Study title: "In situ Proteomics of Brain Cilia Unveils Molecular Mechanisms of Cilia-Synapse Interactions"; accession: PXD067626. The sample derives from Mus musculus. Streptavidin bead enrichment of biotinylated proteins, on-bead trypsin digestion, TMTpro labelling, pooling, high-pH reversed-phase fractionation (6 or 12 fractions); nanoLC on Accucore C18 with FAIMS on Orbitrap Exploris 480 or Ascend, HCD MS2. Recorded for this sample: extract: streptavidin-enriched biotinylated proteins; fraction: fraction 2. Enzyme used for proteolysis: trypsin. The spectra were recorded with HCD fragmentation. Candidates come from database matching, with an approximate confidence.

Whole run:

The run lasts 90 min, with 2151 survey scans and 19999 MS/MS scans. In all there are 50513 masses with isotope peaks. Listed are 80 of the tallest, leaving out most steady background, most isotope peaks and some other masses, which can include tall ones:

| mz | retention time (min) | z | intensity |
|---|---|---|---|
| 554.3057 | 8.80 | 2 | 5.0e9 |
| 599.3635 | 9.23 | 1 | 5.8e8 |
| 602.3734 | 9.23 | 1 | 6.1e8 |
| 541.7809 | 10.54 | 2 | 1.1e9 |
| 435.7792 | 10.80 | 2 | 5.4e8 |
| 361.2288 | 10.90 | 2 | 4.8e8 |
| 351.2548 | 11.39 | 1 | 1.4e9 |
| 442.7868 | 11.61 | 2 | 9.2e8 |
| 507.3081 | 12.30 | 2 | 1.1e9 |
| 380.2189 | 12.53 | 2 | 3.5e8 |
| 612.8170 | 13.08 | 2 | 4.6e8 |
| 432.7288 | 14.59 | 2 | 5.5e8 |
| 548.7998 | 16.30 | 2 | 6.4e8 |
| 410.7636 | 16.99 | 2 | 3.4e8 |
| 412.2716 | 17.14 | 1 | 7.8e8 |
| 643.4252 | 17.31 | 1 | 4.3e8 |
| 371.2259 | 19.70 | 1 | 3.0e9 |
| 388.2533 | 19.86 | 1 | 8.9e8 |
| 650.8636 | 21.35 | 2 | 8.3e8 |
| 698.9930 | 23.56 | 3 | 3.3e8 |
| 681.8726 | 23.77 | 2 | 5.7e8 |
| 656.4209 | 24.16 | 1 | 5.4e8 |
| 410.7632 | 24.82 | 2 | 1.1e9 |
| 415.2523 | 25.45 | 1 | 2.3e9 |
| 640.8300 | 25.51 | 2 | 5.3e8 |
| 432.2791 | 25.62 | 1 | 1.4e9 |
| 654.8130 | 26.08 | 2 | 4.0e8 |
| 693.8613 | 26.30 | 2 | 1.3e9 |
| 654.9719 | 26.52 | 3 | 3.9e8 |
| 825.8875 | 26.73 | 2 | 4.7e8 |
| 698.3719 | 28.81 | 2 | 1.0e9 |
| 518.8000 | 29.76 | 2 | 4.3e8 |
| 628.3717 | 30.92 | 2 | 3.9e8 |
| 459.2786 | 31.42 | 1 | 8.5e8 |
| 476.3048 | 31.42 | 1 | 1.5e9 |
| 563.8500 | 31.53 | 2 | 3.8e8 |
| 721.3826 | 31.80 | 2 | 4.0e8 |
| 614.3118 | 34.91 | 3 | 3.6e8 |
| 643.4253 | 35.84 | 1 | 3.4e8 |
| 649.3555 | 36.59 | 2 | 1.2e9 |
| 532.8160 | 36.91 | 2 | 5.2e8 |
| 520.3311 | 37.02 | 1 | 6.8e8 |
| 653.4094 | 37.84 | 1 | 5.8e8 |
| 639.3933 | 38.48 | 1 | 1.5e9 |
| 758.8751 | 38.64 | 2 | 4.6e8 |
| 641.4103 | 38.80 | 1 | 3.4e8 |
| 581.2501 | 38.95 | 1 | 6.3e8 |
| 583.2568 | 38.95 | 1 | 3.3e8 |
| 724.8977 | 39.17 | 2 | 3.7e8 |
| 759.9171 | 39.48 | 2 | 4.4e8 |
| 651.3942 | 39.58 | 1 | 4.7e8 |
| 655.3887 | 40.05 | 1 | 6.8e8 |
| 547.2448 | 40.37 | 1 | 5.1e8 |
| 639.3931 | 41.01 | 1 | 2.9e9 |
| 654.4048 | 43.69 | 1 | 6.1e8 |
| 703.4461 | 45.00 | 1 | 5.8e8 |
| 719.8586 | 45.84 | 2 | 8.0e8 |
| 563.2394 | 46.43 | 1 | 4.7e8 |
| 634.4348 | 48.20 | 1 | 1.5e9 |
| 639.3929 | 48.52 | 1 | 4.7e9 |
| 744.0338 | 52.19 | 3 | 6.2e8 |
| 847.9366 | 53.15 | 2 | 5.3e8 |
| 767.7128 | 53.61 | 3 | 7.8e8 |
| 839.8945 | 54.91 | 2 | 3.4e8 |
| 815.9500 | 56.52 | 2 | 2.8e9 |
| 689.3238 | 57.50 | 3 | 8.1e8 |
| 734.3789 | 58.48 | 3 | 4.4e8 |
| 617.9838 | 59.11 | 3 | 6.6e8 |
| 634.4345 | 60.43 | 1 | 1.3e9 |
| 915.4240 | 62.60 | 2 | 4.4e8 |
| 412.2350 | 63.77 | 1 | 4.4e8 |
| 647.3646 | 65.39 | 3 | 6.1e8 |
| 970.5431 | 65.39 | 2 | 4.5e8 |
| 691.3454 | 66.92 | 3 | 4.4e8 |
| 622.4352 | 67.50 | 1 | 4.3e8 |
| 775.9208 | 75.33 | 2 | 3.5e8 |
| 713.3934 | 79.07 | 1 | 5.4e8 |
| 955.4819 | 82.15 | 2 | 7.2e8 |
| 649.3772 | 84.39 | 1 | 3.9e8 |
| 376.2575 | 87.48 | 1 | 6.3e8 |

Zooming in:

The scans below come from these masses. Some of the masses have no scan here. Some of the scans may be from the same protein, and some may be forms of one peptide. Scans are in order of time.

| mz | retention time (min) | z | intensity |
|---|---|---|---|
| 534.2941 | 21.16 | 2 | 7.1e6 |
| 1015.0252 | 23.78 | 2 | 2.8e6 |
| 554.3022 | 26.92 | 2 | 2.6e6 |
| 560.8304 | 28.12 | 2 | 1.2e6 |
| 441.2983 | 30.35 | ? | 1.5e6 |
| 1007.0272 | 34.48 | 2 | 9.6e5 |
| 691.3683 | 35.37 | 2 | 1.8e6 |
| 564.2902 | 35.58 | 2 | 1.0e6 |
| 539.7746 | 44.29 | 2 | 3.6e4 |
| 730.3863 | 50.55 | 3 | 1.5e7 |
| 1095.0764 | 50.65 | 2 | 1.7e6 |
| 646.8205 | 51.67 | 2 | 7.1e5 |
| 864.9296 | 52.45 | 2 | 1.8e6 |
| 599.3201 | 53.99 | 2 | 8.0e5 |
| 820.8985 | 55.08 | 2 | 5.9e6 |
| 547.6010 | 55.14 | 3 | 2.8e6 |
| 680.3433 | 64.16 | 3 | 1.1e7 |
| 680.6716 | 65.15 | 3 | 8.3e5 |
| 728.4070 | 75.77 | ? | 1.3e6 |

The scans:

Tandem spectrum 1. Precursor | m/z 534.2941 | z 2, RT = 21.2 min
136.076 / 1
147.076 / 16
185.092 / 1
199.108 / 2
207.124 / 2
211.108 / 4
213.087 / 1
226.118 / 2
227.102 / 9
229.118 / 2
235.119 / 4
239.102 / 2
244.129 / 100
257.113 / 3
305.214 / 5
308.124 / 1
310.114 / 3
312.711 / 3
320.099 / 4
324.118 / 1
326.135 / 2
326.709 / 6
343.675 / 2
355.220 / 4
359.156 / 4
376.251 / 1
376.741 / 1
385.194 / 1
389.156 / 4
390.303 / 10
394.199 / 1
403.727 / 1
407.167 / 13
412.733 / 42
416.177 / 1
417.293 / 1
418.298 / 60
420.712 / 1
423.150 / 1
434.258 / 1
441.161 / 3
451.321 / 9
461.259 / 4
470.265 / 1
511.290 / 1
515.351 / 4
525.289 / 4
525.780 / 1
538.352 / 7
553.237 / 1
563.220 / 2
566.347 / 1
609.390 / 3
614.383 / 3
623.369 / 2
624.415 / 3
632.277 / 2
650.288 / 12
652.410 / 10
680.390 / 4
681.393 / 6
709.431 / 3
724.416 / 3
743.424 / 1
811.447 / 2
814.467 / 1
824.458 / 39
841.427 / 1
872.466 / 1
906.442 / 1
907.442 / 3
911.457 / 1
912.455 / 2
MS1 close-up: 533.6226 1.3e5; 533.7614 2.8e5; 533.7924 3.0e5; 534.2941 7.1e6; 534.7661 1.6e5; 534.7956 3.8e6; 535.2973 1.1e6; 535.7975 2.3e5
Assignment: [TMTpro]-IPHGDPQ (firm, 99%)
Source protein: A-type potassium channel modulatory protein DPP6 (Dpp6, Q9Z218)
Matched peaks:
ion	m/z
y(1)	147.076
DP-28 internal	185.092
PH-28 internal	207.124
DP internal	213.087
y(2)-18	226.118
y(2)-17	227.102
PH internal	235.119
y(2)	244.129
whole tag	305.214
HGD internal	310.114
b(4)^2	355.220
y(3)	359.156
a(1)	390.303
b(5)-18^2	403.727
PHGD internal	407.167
b(5)^2	412.733
y(4)	416.177
b(1)	418.298
b(6)^2	461.259
b(2)	515.351
precursor-18^2	525.289
precursor-17^2	525.780
y(5)	553.237
a(3)	624.415
y(6)-18	632.277
y(6)	650.288
b(3)	652.410
b(4)	709.431
b(5)	824.458

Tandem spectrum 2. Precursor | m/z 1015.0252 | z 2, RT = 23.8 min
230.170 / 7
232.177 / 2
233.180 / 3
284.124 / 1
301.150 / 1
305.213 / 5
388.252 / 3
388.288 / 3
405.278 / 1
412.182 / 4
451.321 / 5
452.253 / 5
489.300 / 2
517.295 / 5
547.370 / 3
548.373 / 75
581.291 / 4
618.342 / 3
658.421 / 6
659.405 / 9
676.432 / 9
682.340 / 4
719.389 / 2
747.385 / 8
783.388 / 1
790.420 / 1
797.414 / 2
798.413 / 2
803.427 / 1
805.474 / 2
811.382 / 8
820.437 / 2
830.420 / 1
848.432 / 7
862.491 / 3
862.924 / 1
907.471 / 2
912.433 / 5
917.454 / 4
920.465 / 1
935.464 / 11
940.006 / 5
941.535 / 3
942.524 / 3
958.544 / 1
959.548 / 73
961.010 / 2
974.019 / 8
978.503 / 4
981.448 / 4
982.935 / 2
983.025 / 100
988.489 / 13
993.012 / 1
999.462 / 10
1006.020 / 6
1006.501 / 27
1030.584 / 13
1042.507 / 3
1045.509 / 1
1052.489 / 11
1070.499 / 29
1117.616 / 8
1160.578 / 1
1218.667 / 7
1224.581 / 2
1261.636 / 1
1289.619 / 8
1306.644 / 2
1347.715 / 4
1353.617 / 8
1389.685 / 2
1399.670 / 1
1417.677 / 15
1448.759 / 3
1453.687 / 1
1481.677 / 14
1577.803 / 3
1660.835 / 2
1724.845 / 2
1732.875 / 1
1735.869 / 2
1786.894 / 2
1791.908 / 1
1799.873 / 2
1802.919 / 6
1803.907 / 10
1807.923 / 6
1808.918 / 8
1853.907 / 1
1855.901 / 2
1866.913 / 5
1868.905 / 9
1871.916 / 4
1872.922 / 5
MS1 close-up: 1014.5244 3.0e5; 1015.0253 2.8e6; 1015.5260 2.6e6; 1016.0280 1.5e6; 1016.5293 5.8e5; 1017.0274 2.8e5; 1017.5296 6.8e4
Assignment: [TMTpro]-M[Oxidation]ETETSAPGEQPK[TMTpro] (firm, 99%)
Source protein: Anion exchange protein (Slc4a4, E9Q8N8)
Matched peaks:
ion	m/z
PGE internal	284.124
whole tag	305.213
PGEQ internal	412.182
y(1)	451.321
b(1)	452.253
b(2)-64	517.295
y(2)	548.373
b(2)	581.291
b(3)-64	618.342
y(3)-18	658.421
y(3)-17	659.405
y(3)	676.432
b(3)	682.340
b(4)-64	747.385
a(4)	783.388
y(4)	805.474
b(4)	811.382
b(5)-64	848.432
y(5)	862.491
b(5)	912.433
b(6)-64	935.464
y(6)-18	941.535
y(6)-17	942.524
y(6)	959.548
b(6)-18	981.448
precursor-64^2	983.025
b(6)	999.462
precursor-18^2	1006.020
b(7)-64	1006.501
y(7)	1030.584
a(7)	1042.507
b(7)-18	1052.489
b(7)	1070.499
y(8)	1117.616
b(9)-64	1160.578
y(9)	1218.667
b(9)	1224.581
b(10)-64	1289.619
y(10)	1347.715
b(10)	1353.617
b(11)-64	1417.677
y(11)	1448.759
a(11)	1453.687
b(11)	1481.677
y(12)	1577.803

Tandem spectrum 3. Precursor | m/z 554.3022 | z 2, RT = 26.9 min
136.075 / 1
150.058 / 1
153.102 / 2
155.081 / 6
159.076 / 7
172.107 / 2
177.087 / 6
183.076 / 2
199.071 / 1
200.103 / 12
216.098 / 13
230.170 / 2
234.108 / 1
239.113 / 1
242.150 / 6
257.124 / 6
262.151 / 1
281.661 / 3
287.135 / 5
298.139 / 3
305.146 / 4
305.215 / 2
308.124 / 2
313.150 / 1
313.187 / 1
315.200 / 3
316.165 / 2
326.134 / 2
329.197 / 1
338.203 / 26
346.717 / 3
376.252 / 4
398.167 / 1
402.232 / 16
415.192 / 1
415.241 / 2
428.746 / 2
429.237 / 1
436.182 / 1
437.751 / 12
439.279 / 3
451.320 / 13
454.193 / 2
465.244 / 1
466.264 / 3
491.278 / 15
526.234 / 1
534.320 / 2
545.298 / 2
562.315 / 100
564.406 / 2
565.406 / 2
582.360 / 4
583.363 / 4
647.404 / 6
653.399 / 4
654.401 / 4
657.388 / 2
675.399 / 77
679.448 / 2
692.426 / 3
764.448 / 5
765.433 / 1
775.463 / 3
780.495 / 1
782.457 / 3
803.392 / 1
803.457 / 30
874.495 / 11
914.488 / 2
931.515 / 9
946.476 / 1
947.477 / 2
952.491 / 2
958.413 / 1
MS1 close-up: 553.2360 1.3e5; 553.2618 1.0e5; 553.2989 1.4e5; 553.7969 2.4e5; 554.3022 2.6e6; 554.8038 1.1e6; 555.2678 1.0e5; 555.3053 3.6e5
Assignment: [TMTpro]-ADALQAGAS (firm, 99%)
Source protein: Vesicle-associated membrane protein 2 (Vamp2, P63044) (or a close relative)
Matched peaks:
ion	m/z
y(2)-18	159.076
QA-28 internal	172.107
y(2)	177.087
QA internal	200.103
y(3)-18	216.098
y(3)	234.108
LQ internal	242.150
QAG internal	257.124
y(4)-18	287.135
y(4)	305.146
whole tag	305.215
ALQ internal	313.187
b(1)	376.252
y(5)-18	415.192
b(2)	491.278
a(3)	534.320
precursor-18^2	545.298
b(3)	562.315
a(4)	647.404
b(4)-18	657.388
b(4)	675.399
a(5)	775.463
b(5)	803.457
b(6)	874.495
b(7)-17	914.488
b(7)	931.515

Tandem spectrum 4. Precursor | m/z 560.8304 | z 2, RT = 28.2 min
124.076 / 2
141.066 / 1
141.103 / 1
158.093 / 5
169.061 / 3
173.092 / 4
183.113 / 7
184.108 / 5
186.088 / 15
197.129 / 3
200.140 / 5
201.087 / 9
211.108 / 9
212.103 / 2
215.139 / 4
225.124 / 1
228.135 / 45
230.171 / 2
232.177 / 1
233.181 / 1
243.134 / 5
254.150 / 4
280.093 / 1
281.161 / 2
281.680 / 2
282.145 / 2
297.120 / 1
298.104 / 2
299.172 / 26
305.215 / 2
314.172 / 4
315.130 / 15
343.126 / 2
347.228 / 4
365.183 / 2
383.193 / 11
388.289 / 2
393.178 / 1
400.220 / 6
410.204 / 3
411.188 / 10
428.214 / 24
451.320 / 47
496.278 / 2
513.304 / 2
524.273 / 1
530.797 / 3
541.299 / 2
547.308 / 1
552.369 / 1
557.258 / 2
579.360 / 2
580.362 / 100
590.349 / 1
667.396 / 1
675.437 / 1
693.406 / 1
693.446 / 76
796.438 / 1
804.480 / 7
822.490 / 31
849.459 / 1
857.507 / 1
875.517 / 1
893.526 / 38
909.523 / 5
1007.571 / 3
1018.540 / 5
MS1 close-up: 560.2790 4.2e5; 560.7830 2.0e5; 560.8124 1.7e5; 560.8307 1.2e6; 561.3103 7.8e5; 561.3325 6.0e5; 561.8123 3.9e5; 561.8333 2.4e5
Assignment: INAEIEK[TMTpro] (firm, 99%)
Source protein: Guanine nucleotide-binding protein subunit alpha-11 (Gna11, P21278)
Matched peaks:
ion	m/z
NA-28 internal	158.093
AE-28 internal	173.092
NA internal	186.088
a(2)	200.140
AE internal	201.087
b(2)-17	211.108
EI-28 internal	215.139
EI-18 internal	225.124
b(2)	228.135
EI internal	243.134
b(3)-18	281.161
b(3)-17	282.145
NAE-18 internal	297.120
b(3)	299.172
whole tag	305.215
AEI internal	314.172
NAE internal	315.130
a(4)	400.220
b(4)-18	410.204
b(4)-17	411.188
b(4)	428.214
y(1)	451.320
a(5)	513.304
b(5)-17	524.273
b(5)	541.299
y(2)	580.362
y(3)-18	675.437
y(3)	693.446
y(4)-18	804.480
y(4)	822.490
y(5)-18	875.517
y(5)	893.526
y(6)	1007.571

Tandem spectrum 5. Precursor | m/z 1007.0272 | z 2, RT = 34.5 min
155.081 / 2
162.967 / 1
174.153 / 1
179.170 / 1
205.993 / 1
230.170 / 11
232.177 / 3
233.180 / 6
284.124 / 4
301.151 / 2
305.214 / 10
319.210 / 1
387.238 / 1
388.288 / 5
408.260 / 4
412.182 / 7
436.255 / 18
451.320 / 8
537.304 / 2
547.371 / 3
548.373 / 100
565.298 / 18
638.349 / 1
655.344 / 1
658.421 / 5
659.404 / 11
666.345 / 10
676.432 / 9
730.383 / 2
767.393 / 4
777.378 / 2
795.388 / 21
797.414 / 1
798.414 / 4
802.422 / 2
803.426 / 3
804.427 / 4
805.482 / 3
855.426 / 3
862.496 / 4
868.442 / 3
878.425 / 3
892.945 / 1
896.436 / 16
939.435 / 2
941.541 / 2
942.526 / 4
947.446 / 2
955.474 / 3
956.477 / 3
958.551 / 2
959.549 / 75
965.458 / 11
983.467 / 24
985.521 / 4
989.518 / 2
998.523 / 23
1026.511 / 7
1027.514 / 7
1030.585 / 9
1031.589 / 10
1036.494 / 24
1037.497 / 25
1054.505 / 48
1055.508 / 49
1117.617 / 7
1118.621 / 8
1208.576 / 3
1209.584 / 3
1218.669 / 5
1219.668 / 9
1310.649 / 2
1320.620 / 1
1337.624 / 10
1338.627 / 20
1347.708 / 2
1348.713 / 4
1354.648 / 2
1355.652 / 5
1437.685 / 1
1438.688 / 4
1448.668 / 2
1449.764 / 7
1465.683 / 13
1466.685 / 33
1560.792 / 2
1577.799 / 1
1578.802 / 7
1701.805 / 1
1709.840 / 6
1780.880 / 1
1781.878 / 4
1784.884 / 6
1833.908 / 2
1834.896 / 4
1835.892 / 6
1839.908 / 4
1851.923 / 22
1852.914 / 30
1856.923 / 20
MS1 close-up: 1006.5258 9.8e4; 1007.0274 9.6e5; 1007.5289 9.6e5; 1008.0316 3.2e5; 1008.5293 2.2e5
Against scan 2, this peptide measures about 16.00 Da lighter. Shared peaks include that scan's y(3), y(5), y(6), y(7), y(8), y(9), y(10) and y(12). Moved by the same mass: that scan's b(1) to 436.255, b(2) to 565.298, b(3) to 666.345, b(4) to 795.388, b(5) to 896.436.
Assignment: [TMTpro]-METETSAPGEQPK[TMTpro] (firm, 99%)
Source protein: Anion exchange protein (Slc4a4, E9Q8N8)
Matched peaks:
ion	m/z
PG internal	155.081
PGE internal	284.124
whole tag	305.214
a(1)	408.260
PGEQ internal	412.182
b(1)	436.255
y(1)	451.320
a(2)	537.304
y(2)	548.373
b(2)	565.298
a(3)	638.349
y(3)-18	658.421
y(3)-17	659.404
b(3)	666.345
y(3)	676.432
a(4)	767.393
b(4)-18	777.378
b(4)	795.388
y(5)	862.496
a(5)	868.442
b(5)-18	878.425
b(5)	896.436
y(6)-18	941.541
y(6)-17	942.526
a(6)	955.474
a(6) iso1	956.477
y(6)	959.549
b(6)-18	965.458
b(6)	983.467
precursor-17^2	998.523
a(7)	1026.511
a(7) iso1	1027.514
y(7)	1030.585
y(7) iso1	1031.589
b(7)-18	1036.494
b(7)-18 iso1	1037.497
b(7)	1054.505
b(7) iso1	1055.508
y(8)	1117.617
y(8) iso1	1118.621
b(9)	1208.576
b(9) iso1	1209.584
y(9)	1218.669
b(10)	1337.624
y(10)	1347.708
a(11)	1437.685
b(11)	1465.683
y(12)	1577.799

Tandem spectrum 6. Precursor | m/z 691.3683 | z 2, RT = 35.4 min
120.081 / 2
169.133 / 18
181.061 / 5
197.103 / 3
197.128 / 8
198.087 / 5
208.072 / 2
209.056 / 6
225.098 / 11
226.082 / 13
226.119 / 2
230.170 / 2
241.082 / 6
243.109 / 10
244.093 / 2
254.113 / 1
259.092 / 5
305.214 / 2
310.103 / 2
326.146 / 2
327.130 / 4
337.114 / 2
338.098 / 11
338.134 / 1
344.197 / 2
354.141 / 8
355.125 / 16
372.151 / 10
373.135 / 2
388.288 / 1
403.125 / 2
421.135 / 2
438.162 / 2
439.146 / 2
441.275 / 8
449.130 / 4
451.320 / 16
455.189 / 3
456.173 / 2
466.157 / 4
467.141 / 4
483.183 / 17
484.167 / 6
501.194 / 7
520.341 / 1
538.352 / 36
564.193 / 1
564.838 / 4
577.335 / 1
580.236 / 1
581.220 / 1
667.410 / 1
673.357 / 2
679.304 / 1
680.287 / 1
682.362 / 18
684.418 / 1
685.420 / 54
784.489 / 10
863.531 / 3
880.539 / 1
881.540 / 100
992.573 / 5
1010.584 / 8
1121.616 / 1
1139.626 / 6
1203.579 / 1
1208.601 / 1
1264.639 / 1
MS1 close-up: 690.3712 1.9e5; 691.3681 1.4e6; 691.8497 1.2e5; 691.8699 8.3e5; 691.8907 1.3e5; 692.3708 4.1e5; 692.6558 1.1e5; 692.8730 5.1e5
Assignment: QNEEPVFSK[TMTpro] (firm, 99%)
Source protein: A-type potassium channel modulatory protein DPP6 (Dpp6, Q9Z218)
Matched peaks:
ion	m/z
immonium F	120.081
PV-28 internal	169.133
PV internal	197.128
b(2)-18	225.098
b(2)-17	226.082
EE-18 internal	241.082
b(2)	243.109
NE internal	244.093
EE internal	259.092
whole tag	305.214
PVF internal	344.197
b(3)-18	354.141
b(3)-17	355.125
b(3)	372.151
NEE internal	373.135
y(5)^2	441.275
y(1)	451.320
b(4)-18	483.183
b(4)-17	484.167
b(4)	501.194
y(2)-18	520.341
y(2)	538.352
b(5)-18	580.236
b(5)-17	581.220
y(3)-18	667.410
b(6)-18	679.304
b(6)-17	680.287
precursor-18^2	682.362
y(3)	685.420
y(4)	784.489
y(5)-18	863.531
y(5)	881.540
y(6)-18	992.573
y(6)	1010.584
y(7)-18	1121.616
y(7)	1139.626

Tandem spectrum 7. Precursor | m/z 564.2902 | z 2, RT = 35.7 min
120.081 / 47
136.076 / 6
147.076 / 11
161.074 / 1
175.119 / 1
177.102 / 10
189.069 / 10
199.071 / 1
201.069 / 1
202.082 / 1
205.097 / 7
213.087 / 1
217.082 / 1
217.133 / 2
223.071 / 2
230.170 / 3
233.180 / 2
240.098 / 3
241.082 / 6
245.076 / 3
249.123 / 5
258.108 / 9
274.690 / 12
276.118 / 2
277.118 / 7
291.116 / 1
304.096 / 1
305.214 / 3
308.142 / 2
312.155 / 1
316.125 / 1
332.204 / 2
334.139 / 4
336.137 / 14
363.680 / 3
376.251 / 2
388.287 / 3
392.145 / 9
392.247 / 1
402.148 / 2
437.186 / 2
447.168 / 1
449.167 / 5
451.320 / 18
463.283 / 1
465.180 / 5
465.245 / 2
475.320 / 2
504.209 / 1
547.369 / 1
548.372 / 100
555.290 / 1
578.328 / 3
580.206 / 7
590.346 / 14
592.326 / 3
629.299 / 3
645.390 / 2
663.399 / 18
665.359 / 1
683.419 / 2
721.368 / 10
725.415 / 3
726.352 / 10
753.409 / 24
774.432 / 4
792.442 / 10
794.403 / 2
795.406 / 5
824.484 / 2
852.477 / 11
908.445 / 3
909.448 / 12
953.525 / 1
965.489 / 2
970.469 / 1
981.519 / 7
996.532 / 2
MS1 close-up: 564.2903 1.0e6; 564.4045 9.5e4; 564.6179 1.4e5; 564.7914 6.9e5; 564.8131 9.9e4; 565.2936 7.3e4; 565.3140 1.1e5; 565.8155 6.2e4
Assignment: MGFEDPK[TMTpro] (firm, 99%)
Source protein: Adenylate cyclase type 5 (Adcy5, P84309)
Matched peaks:
ion	m/z
immonium F	120.081
a(2)	161.074
GF-28 internal	177.102
b(2)	189.069
GF internal	205.097
DP internal	213.087
ED-28 internal	217.082
ED internal	245.076
FE-28 internal	249.123
FE internal	277.118
whole tag	305.214
a(3)	308.142
GFE internal	334.139
b(3)	336.137
FED internal	392.145
a(4)	437.186
b(4)-18	447.168
GFED internal	449.167
y(1)	451.320
b(4)	465.180
y(2)	548.372
precursor-18^2	555.290
b(5)	580.206
y(3)-18	645.390
y(3)	663.399
y(4)-18	774.432
y(4)	792.442
y(6)	996.532

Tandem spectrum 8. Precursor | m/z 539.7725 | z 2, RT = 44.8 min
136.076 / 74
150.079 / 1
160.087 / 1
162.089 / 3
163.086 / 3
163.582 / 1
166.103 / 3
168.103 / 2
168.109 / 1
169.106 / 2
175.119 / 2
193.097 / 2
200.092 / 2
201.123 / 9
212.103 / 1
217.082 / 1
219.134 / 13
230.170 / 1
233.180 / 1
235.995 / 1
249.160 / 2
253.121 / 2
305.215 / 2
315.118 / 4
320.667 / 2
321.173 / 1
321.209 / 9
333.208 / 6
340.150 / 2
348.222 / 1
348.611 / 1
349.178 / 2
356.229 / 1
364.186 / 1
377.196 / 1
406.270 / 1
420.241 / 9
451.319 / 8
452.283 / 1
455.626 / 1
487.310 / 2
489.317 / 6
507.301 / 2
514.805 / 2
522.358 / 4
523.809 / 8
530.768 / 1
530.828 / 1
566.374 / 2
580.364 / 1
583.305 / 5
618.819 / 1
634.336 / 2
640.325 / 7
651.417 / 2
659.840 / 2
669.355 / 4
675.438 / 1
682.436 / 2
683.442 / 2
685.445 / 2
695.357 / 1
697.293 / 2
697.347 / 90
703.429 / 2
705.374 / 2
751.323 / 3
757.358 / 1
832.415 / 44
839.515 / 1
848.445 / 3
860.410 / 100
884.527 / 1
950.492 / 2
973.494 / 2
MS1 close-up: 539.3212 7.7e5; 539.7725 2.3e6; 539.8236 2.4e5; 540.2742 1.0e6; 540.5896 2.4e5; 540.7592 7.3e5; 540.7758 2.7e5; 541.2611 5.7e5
Assignment: [TMTpro]-DYGGYLS (firm, 98%)
Source protein: A-type potassium channel modulatory protein DPP6 (Dpp6, Q9Z218)
Matched peaks:
ion	m/z
immonium Y	136.076
y(2)-18	201.123
y(2)	219.134
whole tag	305.215
y(3)-18	364.186
b(1)	420.241
precursor-18^2	530.768
b(2)	583.305
b(3)	640.325
a(4)	669.355
b(4)	697.347
a(5)	832.415
b(5)	860.410
b(6)	973.494

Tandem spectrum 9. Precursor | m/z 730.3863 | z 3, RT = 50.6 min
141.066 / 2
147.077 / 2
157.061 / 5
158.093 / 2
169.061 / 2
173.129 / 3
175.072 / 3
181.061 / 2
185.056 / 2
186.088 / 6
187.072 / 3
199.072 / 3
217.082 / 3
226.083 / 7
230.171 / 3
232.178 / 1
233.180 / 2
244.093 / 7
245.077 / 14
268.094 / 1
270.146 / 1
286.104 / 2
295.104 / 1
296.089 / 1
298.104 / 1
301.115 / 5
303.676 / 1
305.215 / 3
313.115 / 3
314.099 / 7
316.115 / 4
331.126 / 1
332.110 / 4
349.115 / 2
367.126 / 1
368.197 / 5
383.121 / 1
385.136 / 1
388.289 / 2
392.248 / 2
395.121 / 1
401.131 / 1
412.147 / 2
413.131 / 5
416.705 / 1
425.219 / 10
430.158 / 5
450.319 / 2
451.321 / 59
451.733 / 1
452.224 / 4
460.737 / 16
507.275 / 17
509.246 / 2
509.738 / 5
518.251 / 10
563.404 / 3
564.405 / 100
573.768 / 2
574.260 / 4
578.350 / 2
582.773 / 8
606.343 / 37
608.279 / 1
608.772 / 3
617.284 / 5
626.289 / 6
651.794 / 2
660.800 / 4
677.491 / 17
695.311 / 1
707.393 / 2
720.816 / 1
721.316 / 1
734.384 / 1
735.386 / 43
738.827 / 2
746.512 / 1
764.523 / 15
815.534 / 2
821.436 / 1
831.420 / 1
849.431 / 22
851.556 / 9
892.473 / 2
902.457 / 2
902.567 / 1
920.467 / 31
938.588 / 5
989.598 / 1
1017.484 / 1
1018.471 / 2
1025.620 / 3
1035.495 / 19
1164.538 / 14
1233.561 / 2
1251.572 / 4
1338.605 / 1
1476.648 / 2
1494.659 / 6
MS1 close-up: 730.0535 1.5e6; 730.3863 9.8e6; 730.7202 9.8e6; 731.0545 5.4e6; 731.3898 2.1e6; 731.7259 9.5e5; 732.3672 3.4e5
Assignment: [TMTpro]-SDVENADESSSSILK[TMTpro] (firm, 99%)
Source protein: Anion exchange protein (Slc4a4, E9Q8N8)
Matched peaks:
ion	m/z
SS-28 internal	147.077
SS-18 internal	157.061
NA-28 internal	158.093
SS internal	175.072
NA internal	186.088
AD internal	187.072
ES-18 internal	199.072
ES internal	217.082
EN-18 internal	226.083
EN internal	244.093
DE internal	245.077
ADE-18 internal	298.104
NAD internal	301.115
whole tag	305.215
DES-18 internal	314.099
ADE internal	316.115
DES internal	332.110
b(1)	392.248
ENAD internal	430.158
y(1)	451.321
b(2)	507.275
y(2)	564.405
a(3)	578.350
b(3)	606.343
y(3)	677.491
a(4)	707.393
b(4)	735.386
y(4)-18	746.512
y(4)	764.523
a(5)	821.436
b(5)-18	831.420
b(5)	849.431
y(5)	851.556
a(6)	892.473
b(6)-18	902.457
b(6)	920.467
y(6)	938.588
b(7)-18	1017.484
b(7)-17	1018.471
y(7)	1025.620
b(7)	1035.495
b(8)	1164.538
b(9)-18	1233.561
b(9)	1251.572
b(10)	1338.605
b(12)-18	1494.659

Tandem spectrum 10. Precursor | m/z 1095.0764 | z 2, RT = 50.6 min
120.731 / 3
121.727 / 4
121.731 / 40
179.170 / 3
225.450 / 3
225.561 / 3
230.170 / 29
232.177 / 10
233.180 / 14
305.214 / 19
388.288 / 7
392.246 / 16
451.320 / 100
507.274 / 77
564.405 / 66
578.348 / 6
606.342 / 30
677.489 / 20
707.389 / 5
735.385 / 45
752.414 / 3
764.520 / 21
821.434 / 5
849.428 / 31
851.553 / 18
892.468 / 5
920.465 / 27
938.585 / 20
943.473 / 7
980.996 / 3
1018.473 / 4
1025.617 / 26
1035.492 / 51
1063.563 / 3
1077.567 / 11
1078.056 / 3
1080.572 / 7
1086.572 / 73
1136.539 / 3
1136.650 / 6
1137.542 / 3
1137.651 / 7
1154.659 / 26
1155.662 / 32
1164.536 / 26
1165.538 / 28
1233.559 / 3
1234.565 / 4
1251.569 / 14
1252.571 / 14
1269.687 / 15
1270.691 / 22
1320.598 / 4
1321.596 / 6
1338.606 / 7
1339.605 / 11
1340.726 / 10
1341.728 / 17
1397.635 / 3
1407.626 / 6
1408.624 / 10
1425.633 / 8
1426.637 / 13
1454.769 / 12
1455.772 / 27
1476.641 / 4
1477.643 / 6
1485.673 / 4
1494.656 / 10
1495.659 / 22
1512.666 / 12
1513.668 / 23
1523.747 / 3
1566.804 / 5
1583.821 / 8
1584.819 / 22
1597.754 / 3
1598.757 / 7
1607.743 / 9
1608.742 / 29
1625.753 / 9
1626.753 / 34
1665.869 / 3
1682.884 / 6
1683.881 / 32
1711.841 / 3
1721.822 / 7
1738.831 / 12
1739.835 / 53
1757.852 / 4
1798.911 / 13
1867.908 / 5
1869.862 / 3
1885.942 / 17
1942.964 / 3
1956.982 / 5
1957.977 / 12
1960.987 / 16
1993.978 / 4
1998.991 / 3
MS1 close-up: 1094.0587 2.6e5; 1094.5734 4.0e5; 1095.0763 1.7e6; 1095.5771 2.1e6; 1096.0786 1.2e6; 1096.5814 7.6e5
Same neutral mass as scan 9, in a different charge state and at about the same time. Shared peaks include scan 9's b(10), y(1), y(2), y(3), y(4), y(5), y(6) and y(7).
Assignment: [TMTpro]-SDVENADESSSSILK[TMTpro] (firm, 99%)
Source protein: Anion exchange protein (Slc4a4, E9Q8N8)
Matched peaks:
ion	m/z
whole tag	305.214
b(1)	392.246
y(1)	451.320
b(2)	507.274
y(2)	564.405
a(3)	578.348
b(3)	606.342
y(3)	677.489
a(4)	707.389
b(4)	735.385
y(4)	764.520
a(5)	821.434
b(5)	849.428
y(5)	851.553
a(6)	892.468
b(6)	920.465
y(6)	938.585
b(7)-17	1018.473
y(7)	1025.617
b(7)	1035.492
precursor-17^2	1086.572
a(8)	1136.539
y(8)-18	1136.650
a(8) iso1	1137.542
y(8)-18 iso1	1137.651
y(8)	1154.659
y(8) iso1	1155.662
b(8)	1164.536
b(8) iso1	1165.538
b(9)-18	1233.559
b(9)-18 iso1	1234.565
b(9)	1251.569
b(9) iso1	1252.571
y(9)	1269.687
y(9) iso1	1270.691
b(10)-18	1320.598
b(10)-18 iso1	1321.596
b(10)	1338.606
b(10) iso1	1339.605
y(10)	1340.726
a(11)	1397.635
b(11)-18	1407.626
b(11)	1425.633
b(11) iso1	1426.637
y(11)	1454.769
b(12)-18	1494.656
b(12)	1512.666
y(12)	1583.821
a(13)	1597.754
b(13)-18	1607.743
b(13)	1625.753
y(13)	1682.884
b(14)	1738.831

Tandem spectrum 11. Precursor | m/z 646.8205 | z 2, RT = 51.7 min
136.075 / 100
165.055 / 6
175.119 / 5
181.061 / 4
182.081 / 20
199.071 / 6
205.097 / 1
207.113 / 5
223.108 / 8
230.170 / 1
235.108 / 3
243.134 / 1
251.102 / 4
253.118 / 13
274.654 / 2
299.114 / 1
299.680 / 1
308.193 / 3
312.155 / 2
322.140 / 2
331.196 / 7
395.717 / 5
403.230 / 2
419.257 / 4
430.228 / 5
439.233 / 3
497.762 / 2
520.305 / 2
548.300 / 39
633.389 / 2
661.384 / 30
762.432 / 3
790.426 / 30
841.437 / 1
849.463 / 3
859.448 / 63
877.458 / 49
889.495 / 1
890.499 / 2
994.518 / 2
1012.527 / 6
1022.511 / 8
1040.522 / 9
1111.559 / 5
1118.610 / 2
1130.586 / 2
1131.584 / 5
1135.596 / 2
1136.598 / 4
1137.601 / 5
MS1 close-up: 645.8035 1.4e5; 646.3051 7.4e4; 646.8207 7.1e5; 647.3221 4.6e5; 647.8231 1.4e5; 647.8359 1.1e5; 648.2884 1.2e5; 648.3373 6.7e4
Assignment: [TMTpro]-NELESYAY (firm, 99%)
Source protein: Endoplasmic reticulum chaperone BiP (Hspa5, P20029)
Matched peaks:
ion	m/z
immonium Y	136.075
y(1)	182.081
SY-28 internal	223.108
y(2)-18	235.108
EL internal	243.134
SY internal	251.102
y(2)	253.118
SYA internal	322.140
b(1)	419.257
a(2)	520.305
b(2)	548.300
a(3)	633.389
b(3)	661.384
a(4)	762.432
b(4)	790.426
a(5)	849.463
b(5)-18	859.448
b(5)	877.458
a(6)	1012.527
b(6)-18	1022.511
b(6)	1040.522
b(7)	1111.559

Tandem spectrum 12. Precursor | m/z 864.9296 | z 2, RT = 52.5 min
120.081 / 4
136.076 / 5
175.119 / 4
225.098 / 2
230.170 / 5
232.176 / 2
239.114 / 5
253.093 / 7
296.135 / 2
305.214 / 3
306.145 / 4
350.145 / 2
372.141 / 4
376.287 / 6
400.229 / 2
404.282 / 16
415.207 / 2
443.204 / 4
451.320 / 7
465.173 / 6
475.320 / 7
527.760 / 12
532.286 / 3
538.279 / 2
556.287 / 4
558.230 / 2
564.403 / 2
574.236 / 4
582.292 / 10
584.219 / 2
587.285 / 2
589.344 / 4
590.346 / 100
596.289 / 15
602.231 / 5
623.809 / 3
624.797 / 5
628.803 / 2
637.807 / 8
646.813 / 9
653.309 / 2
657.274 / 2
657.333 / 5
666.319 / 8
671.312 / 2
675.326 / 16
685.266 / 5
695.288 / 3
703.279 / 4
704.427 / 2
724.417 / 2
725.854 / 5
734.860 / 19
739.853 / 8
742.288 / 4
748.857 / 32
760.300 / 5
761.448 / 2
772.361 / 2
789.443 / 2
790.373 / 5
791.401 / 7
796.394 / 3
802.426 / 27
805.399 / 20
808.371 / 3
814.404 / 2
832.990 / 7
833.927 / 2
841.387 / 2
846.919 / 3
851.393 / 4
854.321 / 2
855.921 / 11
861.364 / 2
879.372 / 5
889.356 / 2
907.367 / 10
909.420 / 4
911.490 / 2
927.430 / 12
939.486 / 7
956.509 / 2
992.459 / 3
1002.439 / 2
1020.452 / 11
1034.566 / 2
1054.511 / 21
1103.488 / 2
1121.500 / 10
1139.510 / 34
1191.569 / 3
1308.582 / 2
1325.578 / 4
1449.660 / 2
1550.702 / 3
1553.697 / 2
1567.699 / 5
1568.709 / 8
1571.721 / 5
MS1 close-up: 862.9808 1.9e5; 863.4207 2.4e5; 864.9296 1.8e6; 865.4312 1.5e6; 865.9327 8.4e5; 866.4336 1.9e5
Assignment: [TMTpro]-VADPDHDHTGFLT (firm, 99%)
Source protein: Mitogen-activated protein kinase 1 (Mapk1, P63085)
Matched peaks:
ion	m/z
immonium F	120.081
DH-28 internal	225.098
HT internal	239.114
DH internal	253.093
HTG internal	296.135
whole tag	305.214
TGF internal	306.145
PDH internal	350.145
a(1)	376.287
b(1)	404.282
HTGF internal	443.204
DPDH internal	465.173
b(2)	475.320
b(7)^2	527.760
b(8)-18^2	587.285
b(3)	590.346
b(8)^2	596.289
PDHDH internal	602.231
b(9)-18^2	637.807
b(9)^2	646.813
y(6)-18	657.333
b(10)-18^2	666.319
b(10)^2	675.326
PDHDHT internal	703.279
b(11)-18^2	739.853
b(11)^2	748.857
y(7)-18	772.361
y(7)	790.373
b(12)-18^2	796.394
b(5)	802.426
b(12)^2	805.399
precursor-18^2	855.921
y(8)-18	909.420
a(6)	911.490
y(8)	927.430
b(6)	939.486
b(7)	1054.511
y(10)-18	1121.500
y(10)	1139.510
b(8)	1191.569
y(12)	1325.578

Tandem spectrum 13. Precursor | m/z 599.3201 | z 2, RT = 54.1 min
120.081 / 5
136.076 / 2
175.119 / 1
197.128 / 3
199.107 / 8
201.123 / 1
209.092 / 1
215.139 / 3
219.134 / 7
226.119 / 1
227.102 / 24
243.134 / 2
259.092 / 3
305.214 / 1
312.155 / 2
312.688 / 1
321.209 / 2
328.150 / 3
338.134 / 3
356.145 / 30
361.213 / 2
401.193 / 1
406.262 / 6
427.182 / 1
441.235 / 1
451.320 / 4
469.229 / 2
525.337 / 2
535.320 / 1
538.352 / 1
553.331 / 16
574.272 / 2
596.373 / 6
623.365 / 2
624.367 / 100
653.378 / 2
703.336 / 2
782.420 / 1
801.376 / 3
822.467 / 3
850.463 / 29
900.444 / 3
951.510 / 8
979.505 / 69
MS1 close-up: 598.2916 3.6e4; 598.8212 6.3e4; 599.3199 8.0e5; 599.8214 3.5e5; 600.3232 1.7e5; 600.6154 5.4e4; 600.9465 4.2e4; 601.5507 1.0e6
Assignment: [TMTpro]-TFAPEEIS (firm, 98%)
Source protein: Endoplasmic reticulum chaperone BiP (Hspa5, P20029)
Matched peaks:
ion	m/z
immonium F	120.081
PE-28 internal	199.107
y(2)-18	201.123
PE-18 internal	209.092
EI-28 internal	215.139
y(2)	219.134
PE internal	227.102
EI internal	243.134
EE internal	259.092
whole tag	305.214
PEE-18 internal	338.134
PEE internal	356.145
b(1)	406.262
APEE internal	427.182
PEEI internal	469.229
a(2)	525.337
b(2)-18	535.320
b(2)	553.331
y(5)	574.272
a(3)	596.373
b(3)	624.367
a(5)	822.467
b(5)	850.463
a(6)	951.510
b(6)	979.505

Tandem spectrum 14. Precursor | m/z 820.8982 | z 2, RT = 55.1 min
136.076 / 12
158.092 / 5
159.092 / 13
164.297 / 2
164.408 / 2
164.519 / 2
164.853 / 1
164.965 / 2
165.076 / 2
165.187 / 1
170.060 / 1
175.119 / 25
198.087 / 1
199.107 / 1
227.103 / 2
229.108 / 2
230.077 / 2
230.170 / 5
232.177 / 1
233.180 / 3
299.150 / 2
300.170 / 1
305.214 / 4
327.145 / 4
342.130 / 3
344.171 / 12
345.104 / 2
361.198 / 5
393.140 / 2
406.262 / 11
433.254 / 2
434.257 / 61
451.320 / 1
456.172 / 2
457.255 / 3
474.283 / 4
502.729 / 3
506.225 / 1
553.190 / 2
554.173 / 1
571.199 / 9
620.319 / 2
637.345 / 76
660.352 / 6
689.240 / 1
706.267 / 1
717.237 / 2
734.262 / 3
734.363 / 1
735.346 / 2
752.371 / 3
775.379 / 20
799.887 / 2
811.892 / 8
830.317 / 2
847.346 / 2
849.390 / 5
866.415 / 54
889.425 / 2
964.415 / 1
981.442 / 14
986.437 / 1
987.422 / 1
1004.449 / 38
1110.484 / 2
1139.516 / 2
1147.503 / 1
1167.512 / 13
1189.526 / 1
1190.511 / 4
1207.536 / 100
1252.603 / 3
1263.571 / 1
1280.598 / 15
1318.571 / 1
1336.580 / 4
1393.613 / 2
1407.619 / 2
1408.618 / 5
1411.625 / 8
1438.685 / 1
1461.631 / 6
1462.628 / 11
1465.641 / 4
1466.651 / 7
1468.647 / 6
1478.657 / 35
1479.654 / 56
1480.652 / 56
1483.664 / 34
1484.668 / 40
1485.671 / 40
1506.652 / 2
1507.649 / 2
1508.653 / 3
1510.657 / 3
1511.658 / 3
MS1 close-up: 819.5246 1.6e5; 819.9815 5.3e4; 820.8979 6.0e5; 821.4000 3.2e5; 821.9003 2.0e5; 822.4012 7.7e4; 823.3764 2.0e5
Assignment: [TMTpro]-EPEDNDYLWR (firm, 99%)
Source protein: Anion exchange protein (Slc4a4, E9Q8N8)
Matched peaks:
ion	m/z
immonium Y	136.076
y(1)-17	158.092
immonium W	159.092
y(1)	175.119
PE-28 internal	199.107
PE internal	227.103
DN internal	230.077
LW internal	300.170
whole tag	305.214
PED internal	342.130
y(2)-17	344.171
DND internal	345.104
y(2)	361.198
NDY internal	393.140
a(1)	406.262
b(1)	434.257
PEDN internal	456.172
y(3)-17	457.255
y(3)	474.283
NDYL internal	506.225
PEDND internal	571.199
y(4)-17	620.319
y(4)	637.345
b(3)	660.352
PEDNDY internal	734.262
y(5)-18	734.363
y(5)-17	735.346
y(5)	752.371
b(4)	775.379
precursor-18^2	811.892
y(6)-17	849.390
y(6)	866.415
b(5)	889.425
y(7)-17	964.415
y(7)	981.442
b(6)-18	986.437
b(6)-17	987.422
b(6)	1004.449
y(8)	1110.484
a(7)	1139.516
b(7)	1167.512
y(9)-18	1189.526
y(9)-17	1190.511
y(9)	1207.536
a(8)	1252.603
b(8)-17	1263.571
b(8)	1280.598

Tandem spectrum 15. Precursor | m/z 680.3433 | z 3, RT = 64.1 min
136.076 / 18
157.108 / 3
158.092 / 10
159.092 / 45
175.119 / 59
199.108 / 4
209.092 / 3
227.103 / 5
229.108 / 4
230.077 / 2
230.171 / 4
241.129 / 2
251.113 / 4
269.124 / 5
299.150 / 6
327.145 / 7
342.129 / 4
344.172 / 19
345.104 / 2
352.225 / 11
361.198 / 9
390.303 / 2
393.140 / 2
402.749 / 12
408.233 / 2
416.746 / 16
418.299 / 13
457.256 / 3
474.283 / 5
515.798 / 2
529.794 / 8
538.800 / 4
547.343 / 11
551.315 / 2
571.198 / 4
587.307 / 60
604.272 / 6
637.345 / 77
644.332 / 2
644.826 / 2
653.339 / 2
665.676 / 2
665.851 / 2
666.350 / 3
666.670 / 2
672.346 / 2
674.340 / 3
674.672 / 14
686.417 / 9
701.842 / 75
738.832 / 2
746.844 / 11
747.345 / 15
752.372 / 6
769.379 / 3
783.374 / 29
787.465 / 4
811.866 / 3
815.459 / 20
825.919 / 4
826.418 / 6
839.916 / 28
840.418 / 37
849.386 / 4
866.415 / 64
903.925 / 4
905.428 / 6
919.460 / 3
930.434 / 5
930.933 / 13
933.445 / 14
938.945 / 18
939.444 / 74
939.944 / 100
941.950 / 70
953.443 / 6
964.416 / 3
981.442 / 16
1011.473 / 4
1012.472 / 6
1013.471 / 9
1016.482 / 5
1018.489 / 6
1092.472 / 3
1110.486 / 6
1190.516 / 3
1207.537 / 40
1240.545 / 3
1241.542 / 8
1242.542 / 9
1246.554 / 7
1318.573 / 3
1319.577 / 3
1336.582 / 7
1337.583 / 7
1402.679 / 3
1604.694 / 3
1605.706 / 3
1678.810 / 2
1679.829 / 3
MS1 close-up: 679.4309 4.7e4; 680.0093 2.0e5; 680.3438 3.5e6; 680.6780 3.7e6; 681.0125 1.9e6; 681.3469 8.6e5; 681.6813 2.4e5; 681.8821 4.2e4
Relative to scan 14, this peptide measures about 398.23 Da heavier. Recurring here: that scan's y(2), y(3), y(4), y(5), y(6), y(7), y(8) and y(9). Moved by the same mass: that scan's b(6) to 1402.679 (b(9) here).
Assignment: [TMTpro]-IEREPEDNDYLWR (firm, 99%)
Source protein: Anion exchange protein (Slc4a4, E9Q8N8)
Matched peaks:
ion	m/z
immonium Y	136.076
y(1)-18	157.108
y(1)-17	158.092
immonium W	159.092
y(1)	175.119
EP-28 internal	199.108
EP-18 internal	209.092
EP internal	227.103
DN internal	230.077
PED internal	342.129
y(2)-17	344.172
DND internal	345.104
b(3)^2	352.225
y(2)	361.198
a(1)	390.303
NDY internal	393.140
b(4)-17^2	408.233
b(4)^2	416.746
b(1)	418.299
y(3)-17	457.256
y(3)	474.283
b(6)^2	529.794
b(2)	547.343
PEDND internal	571.198
b(7)^2	587.307
y(9)^2	604.272
y(4)	637.345
b(8)^2	644.332
precursor-18^3	674.340
precursor-17^3	674.672
b(3)-17	686.417
b(9)^2	701.842
y(11)^2	746.844
y(11)^2 iso1	747.345
y(5)	752.372
b(10)^2	783.374
b(4)-17	815.459
b(11)^2	839.916
b(11)^2 iso1	840.418
y(6)-17	849.386
y(6)	866.415
y(7)-17	964.416
y(7)	981.442
y(8)-18	1092.472
y(8)	1110.486
y(9)-17	1190.516
y(9)	1207.537
y(10)-18	1318.573
y(10)-18 iso1	1319.577
y(10)	1336.582
y(10) iso1	1337.583
b(9)	1402.679
y(12)-17	1604.694
y(12)-17 iso1	1605.706

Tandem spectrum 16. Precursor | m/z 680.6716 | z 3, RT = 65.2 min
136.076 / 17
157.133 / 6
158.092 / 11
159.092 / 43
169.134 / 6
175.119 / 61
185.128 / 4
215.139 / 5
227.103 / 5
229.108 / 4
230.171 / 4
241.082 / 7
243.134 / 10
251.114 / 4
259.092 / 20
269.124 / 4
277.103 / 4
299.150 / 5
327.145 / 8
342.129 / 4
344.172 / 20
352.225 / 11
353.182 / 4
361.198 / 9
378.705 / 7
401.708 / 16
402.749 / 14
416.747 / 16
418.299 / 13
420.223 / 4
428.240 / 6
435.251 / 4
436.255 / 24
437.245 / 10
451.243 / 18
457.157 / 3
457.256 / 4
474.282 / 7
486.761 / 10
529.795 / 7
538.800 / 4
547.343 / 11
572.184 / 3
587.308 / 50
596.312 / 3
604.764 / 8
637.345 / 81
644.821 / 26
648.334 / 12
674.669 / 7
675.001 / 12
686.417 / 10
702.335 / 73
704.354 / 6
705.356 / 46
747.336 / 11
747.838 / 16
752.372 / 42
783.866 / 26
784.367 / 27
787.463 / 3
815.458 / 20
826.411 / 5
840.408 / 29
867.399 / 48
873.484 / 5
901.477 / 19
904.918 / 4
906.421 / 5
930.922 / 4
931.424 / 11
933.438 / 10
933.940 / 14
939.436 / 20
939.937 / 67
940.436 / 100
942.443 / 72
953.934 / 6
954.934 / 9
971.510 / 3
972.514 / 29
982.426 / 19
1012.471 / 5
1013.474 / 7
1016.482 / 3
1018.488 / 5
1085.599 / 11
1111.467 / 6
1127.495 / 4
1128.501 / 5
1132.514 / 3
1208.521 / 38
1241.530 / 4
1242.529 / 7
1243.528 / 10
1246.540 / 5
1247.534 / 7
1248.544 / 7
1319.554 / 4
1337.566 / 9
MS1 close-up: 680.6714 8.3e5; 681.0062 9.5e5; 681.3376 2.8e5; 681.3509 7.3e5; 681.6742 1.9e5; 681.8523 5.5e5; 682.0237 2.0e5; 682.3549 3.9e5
Relative to scan 15, the neutral mass is about 0.98 Da heavier. The peaks in common include that scan's b(4)^2, b(6)^2, b(7)^2, y(1), y(2), y(3), y(4) and y(5). Moved by the same mass, divided by the ion's charge: scan 15's b(8)^2 to 644.821, b(9)^2 to 702.335, b(10)^2 to 783.866, b(11)^2 to 840.408, y(6) to 867.399.
Assignment: [TMTpro]-IEREPEDN[Deamidated]DYLWR (firm, 99%)
Source protein: Anion exchange protein (Slc4a4, E9Q8N8)
Matched peaks:
ion	m/z
immonium Y	136.076
y(1)-17	158.092
immonium W	159.092
y(1)	175.119
EP internal	227.103
PED internal	342.129
y(2)-17	344.172
b(3)^2	352.225
y(2)	361.198
b(4)^2	416.747
b(1)	418.299
PEDN[Deamidated] internal	457.157
y(3)-17	457.256
y(3)	474.282
b(6)^2	529.795
b(2)	547.343
PEDN[Deamidated]D internal	572.184
b(7)^2	587.308
y(9)^2	604.764
y(4)	637.345
b(8)^2	644.821
precursor-18^3	674.669
precursor-17^3	675.001
b(3)-17	686.417
b(9)^2	702.335
y(11)^2	747.336
y(11)^2 iso1	747.838
y(5)	752.372
b(10)^2	783.866
b(10)^2 iso1	784.367
b(4)-17	815.458
b(11)^2	840.408
y(6)	867.399
y(7)	982.426
y(8)	1111.467
y(9)	1208.521
y(10)-18	1319.554
y(10)	1337.566

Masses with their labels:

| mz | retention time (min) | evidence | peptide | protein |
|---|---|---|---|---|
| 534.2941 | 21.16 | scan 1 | [TMTpro]-IPHGDPQ | Dpp6 |
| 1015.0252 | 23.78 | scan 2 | [TMTpro]-M[Oxidation]ETETSAPGEQPK[TMTpro] | Slc4a4 |
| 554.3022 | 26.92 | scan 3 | [TMTpro]-ADALQAGAS | Vamp2 (or a close relative) |
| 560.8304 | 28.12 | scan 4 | INAEIEK[TMTpro] | Gna11 |
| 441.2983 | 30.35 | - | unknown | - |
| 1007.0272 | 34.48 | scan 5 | [TMTpro]-METETSAPGEQPK[TMTpro] | Slc4a4 |
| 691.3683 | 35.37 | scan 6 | QNEEPVFSK[TMTpro] | Dpp6 |
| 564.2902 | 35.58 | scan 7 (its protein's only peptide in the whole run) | MGFEDPK[TMTpro] | Adcy5 (rests on one peptide) |
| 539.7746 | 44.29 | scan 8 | [TMTpro]-DYGGYLS | Dpp6 |
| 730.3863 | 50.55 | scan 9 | [TMTpro]-SDVENADESSSSILK[TMTpro] | Slc4a4 |
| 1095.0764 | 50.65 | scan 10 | [TMTpro]-SDVENADESSSSILK[TMTpro] | Slc4a4 |
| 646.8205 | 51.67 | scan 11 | [TMTpro]-NELESYAY | Hspa5 |
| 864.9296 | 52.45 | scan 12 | [TMTpro]-VADPDHDHTGFLT | Mapk1 |
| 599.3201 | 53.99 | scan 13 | [TMTpro]-TFAPEEIS | Hspa5 |
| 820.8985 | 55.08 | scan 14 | [TMTpro]-EPEDNDYLWR | Slc4a4 |
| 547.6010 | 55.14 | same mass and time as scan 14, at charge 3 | [TMTpro]-EPEDNDYLWR | Slc4a4 |
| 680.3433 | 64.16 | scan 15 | [TMTpro]-IEREPEDNDYLWR | Slc4a4 |
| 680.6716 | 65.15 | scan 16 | [TMTpro]-IEREPEDN[Deamidated]DYLWR | Slc4a4 |
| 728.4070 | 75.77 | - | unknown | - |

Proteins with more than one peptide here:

- Scans 1, 6 and 8: 3 peptides of A-type potassium channel modulatory protein DPP6 (Dpp6, Q9Z218). These scans cover residues 163-169, 372-380 and 651-657 of its 804 residues.
- Scans 2, 5, 9, 10, 14, 15 and 16: 4 peptides of Anion exchange protein (Slc4a4, E9Q8N8). These scans cover residues 68-82, 857-869 and 1074-1086 of its 1094 residues.
- Scans 11 and 13: 2 peptides of Endoplasmic reticulum chaperone BiP (Hspa5, P20029). These scans cover residues 140-147 and 564-571 of its 655 residues.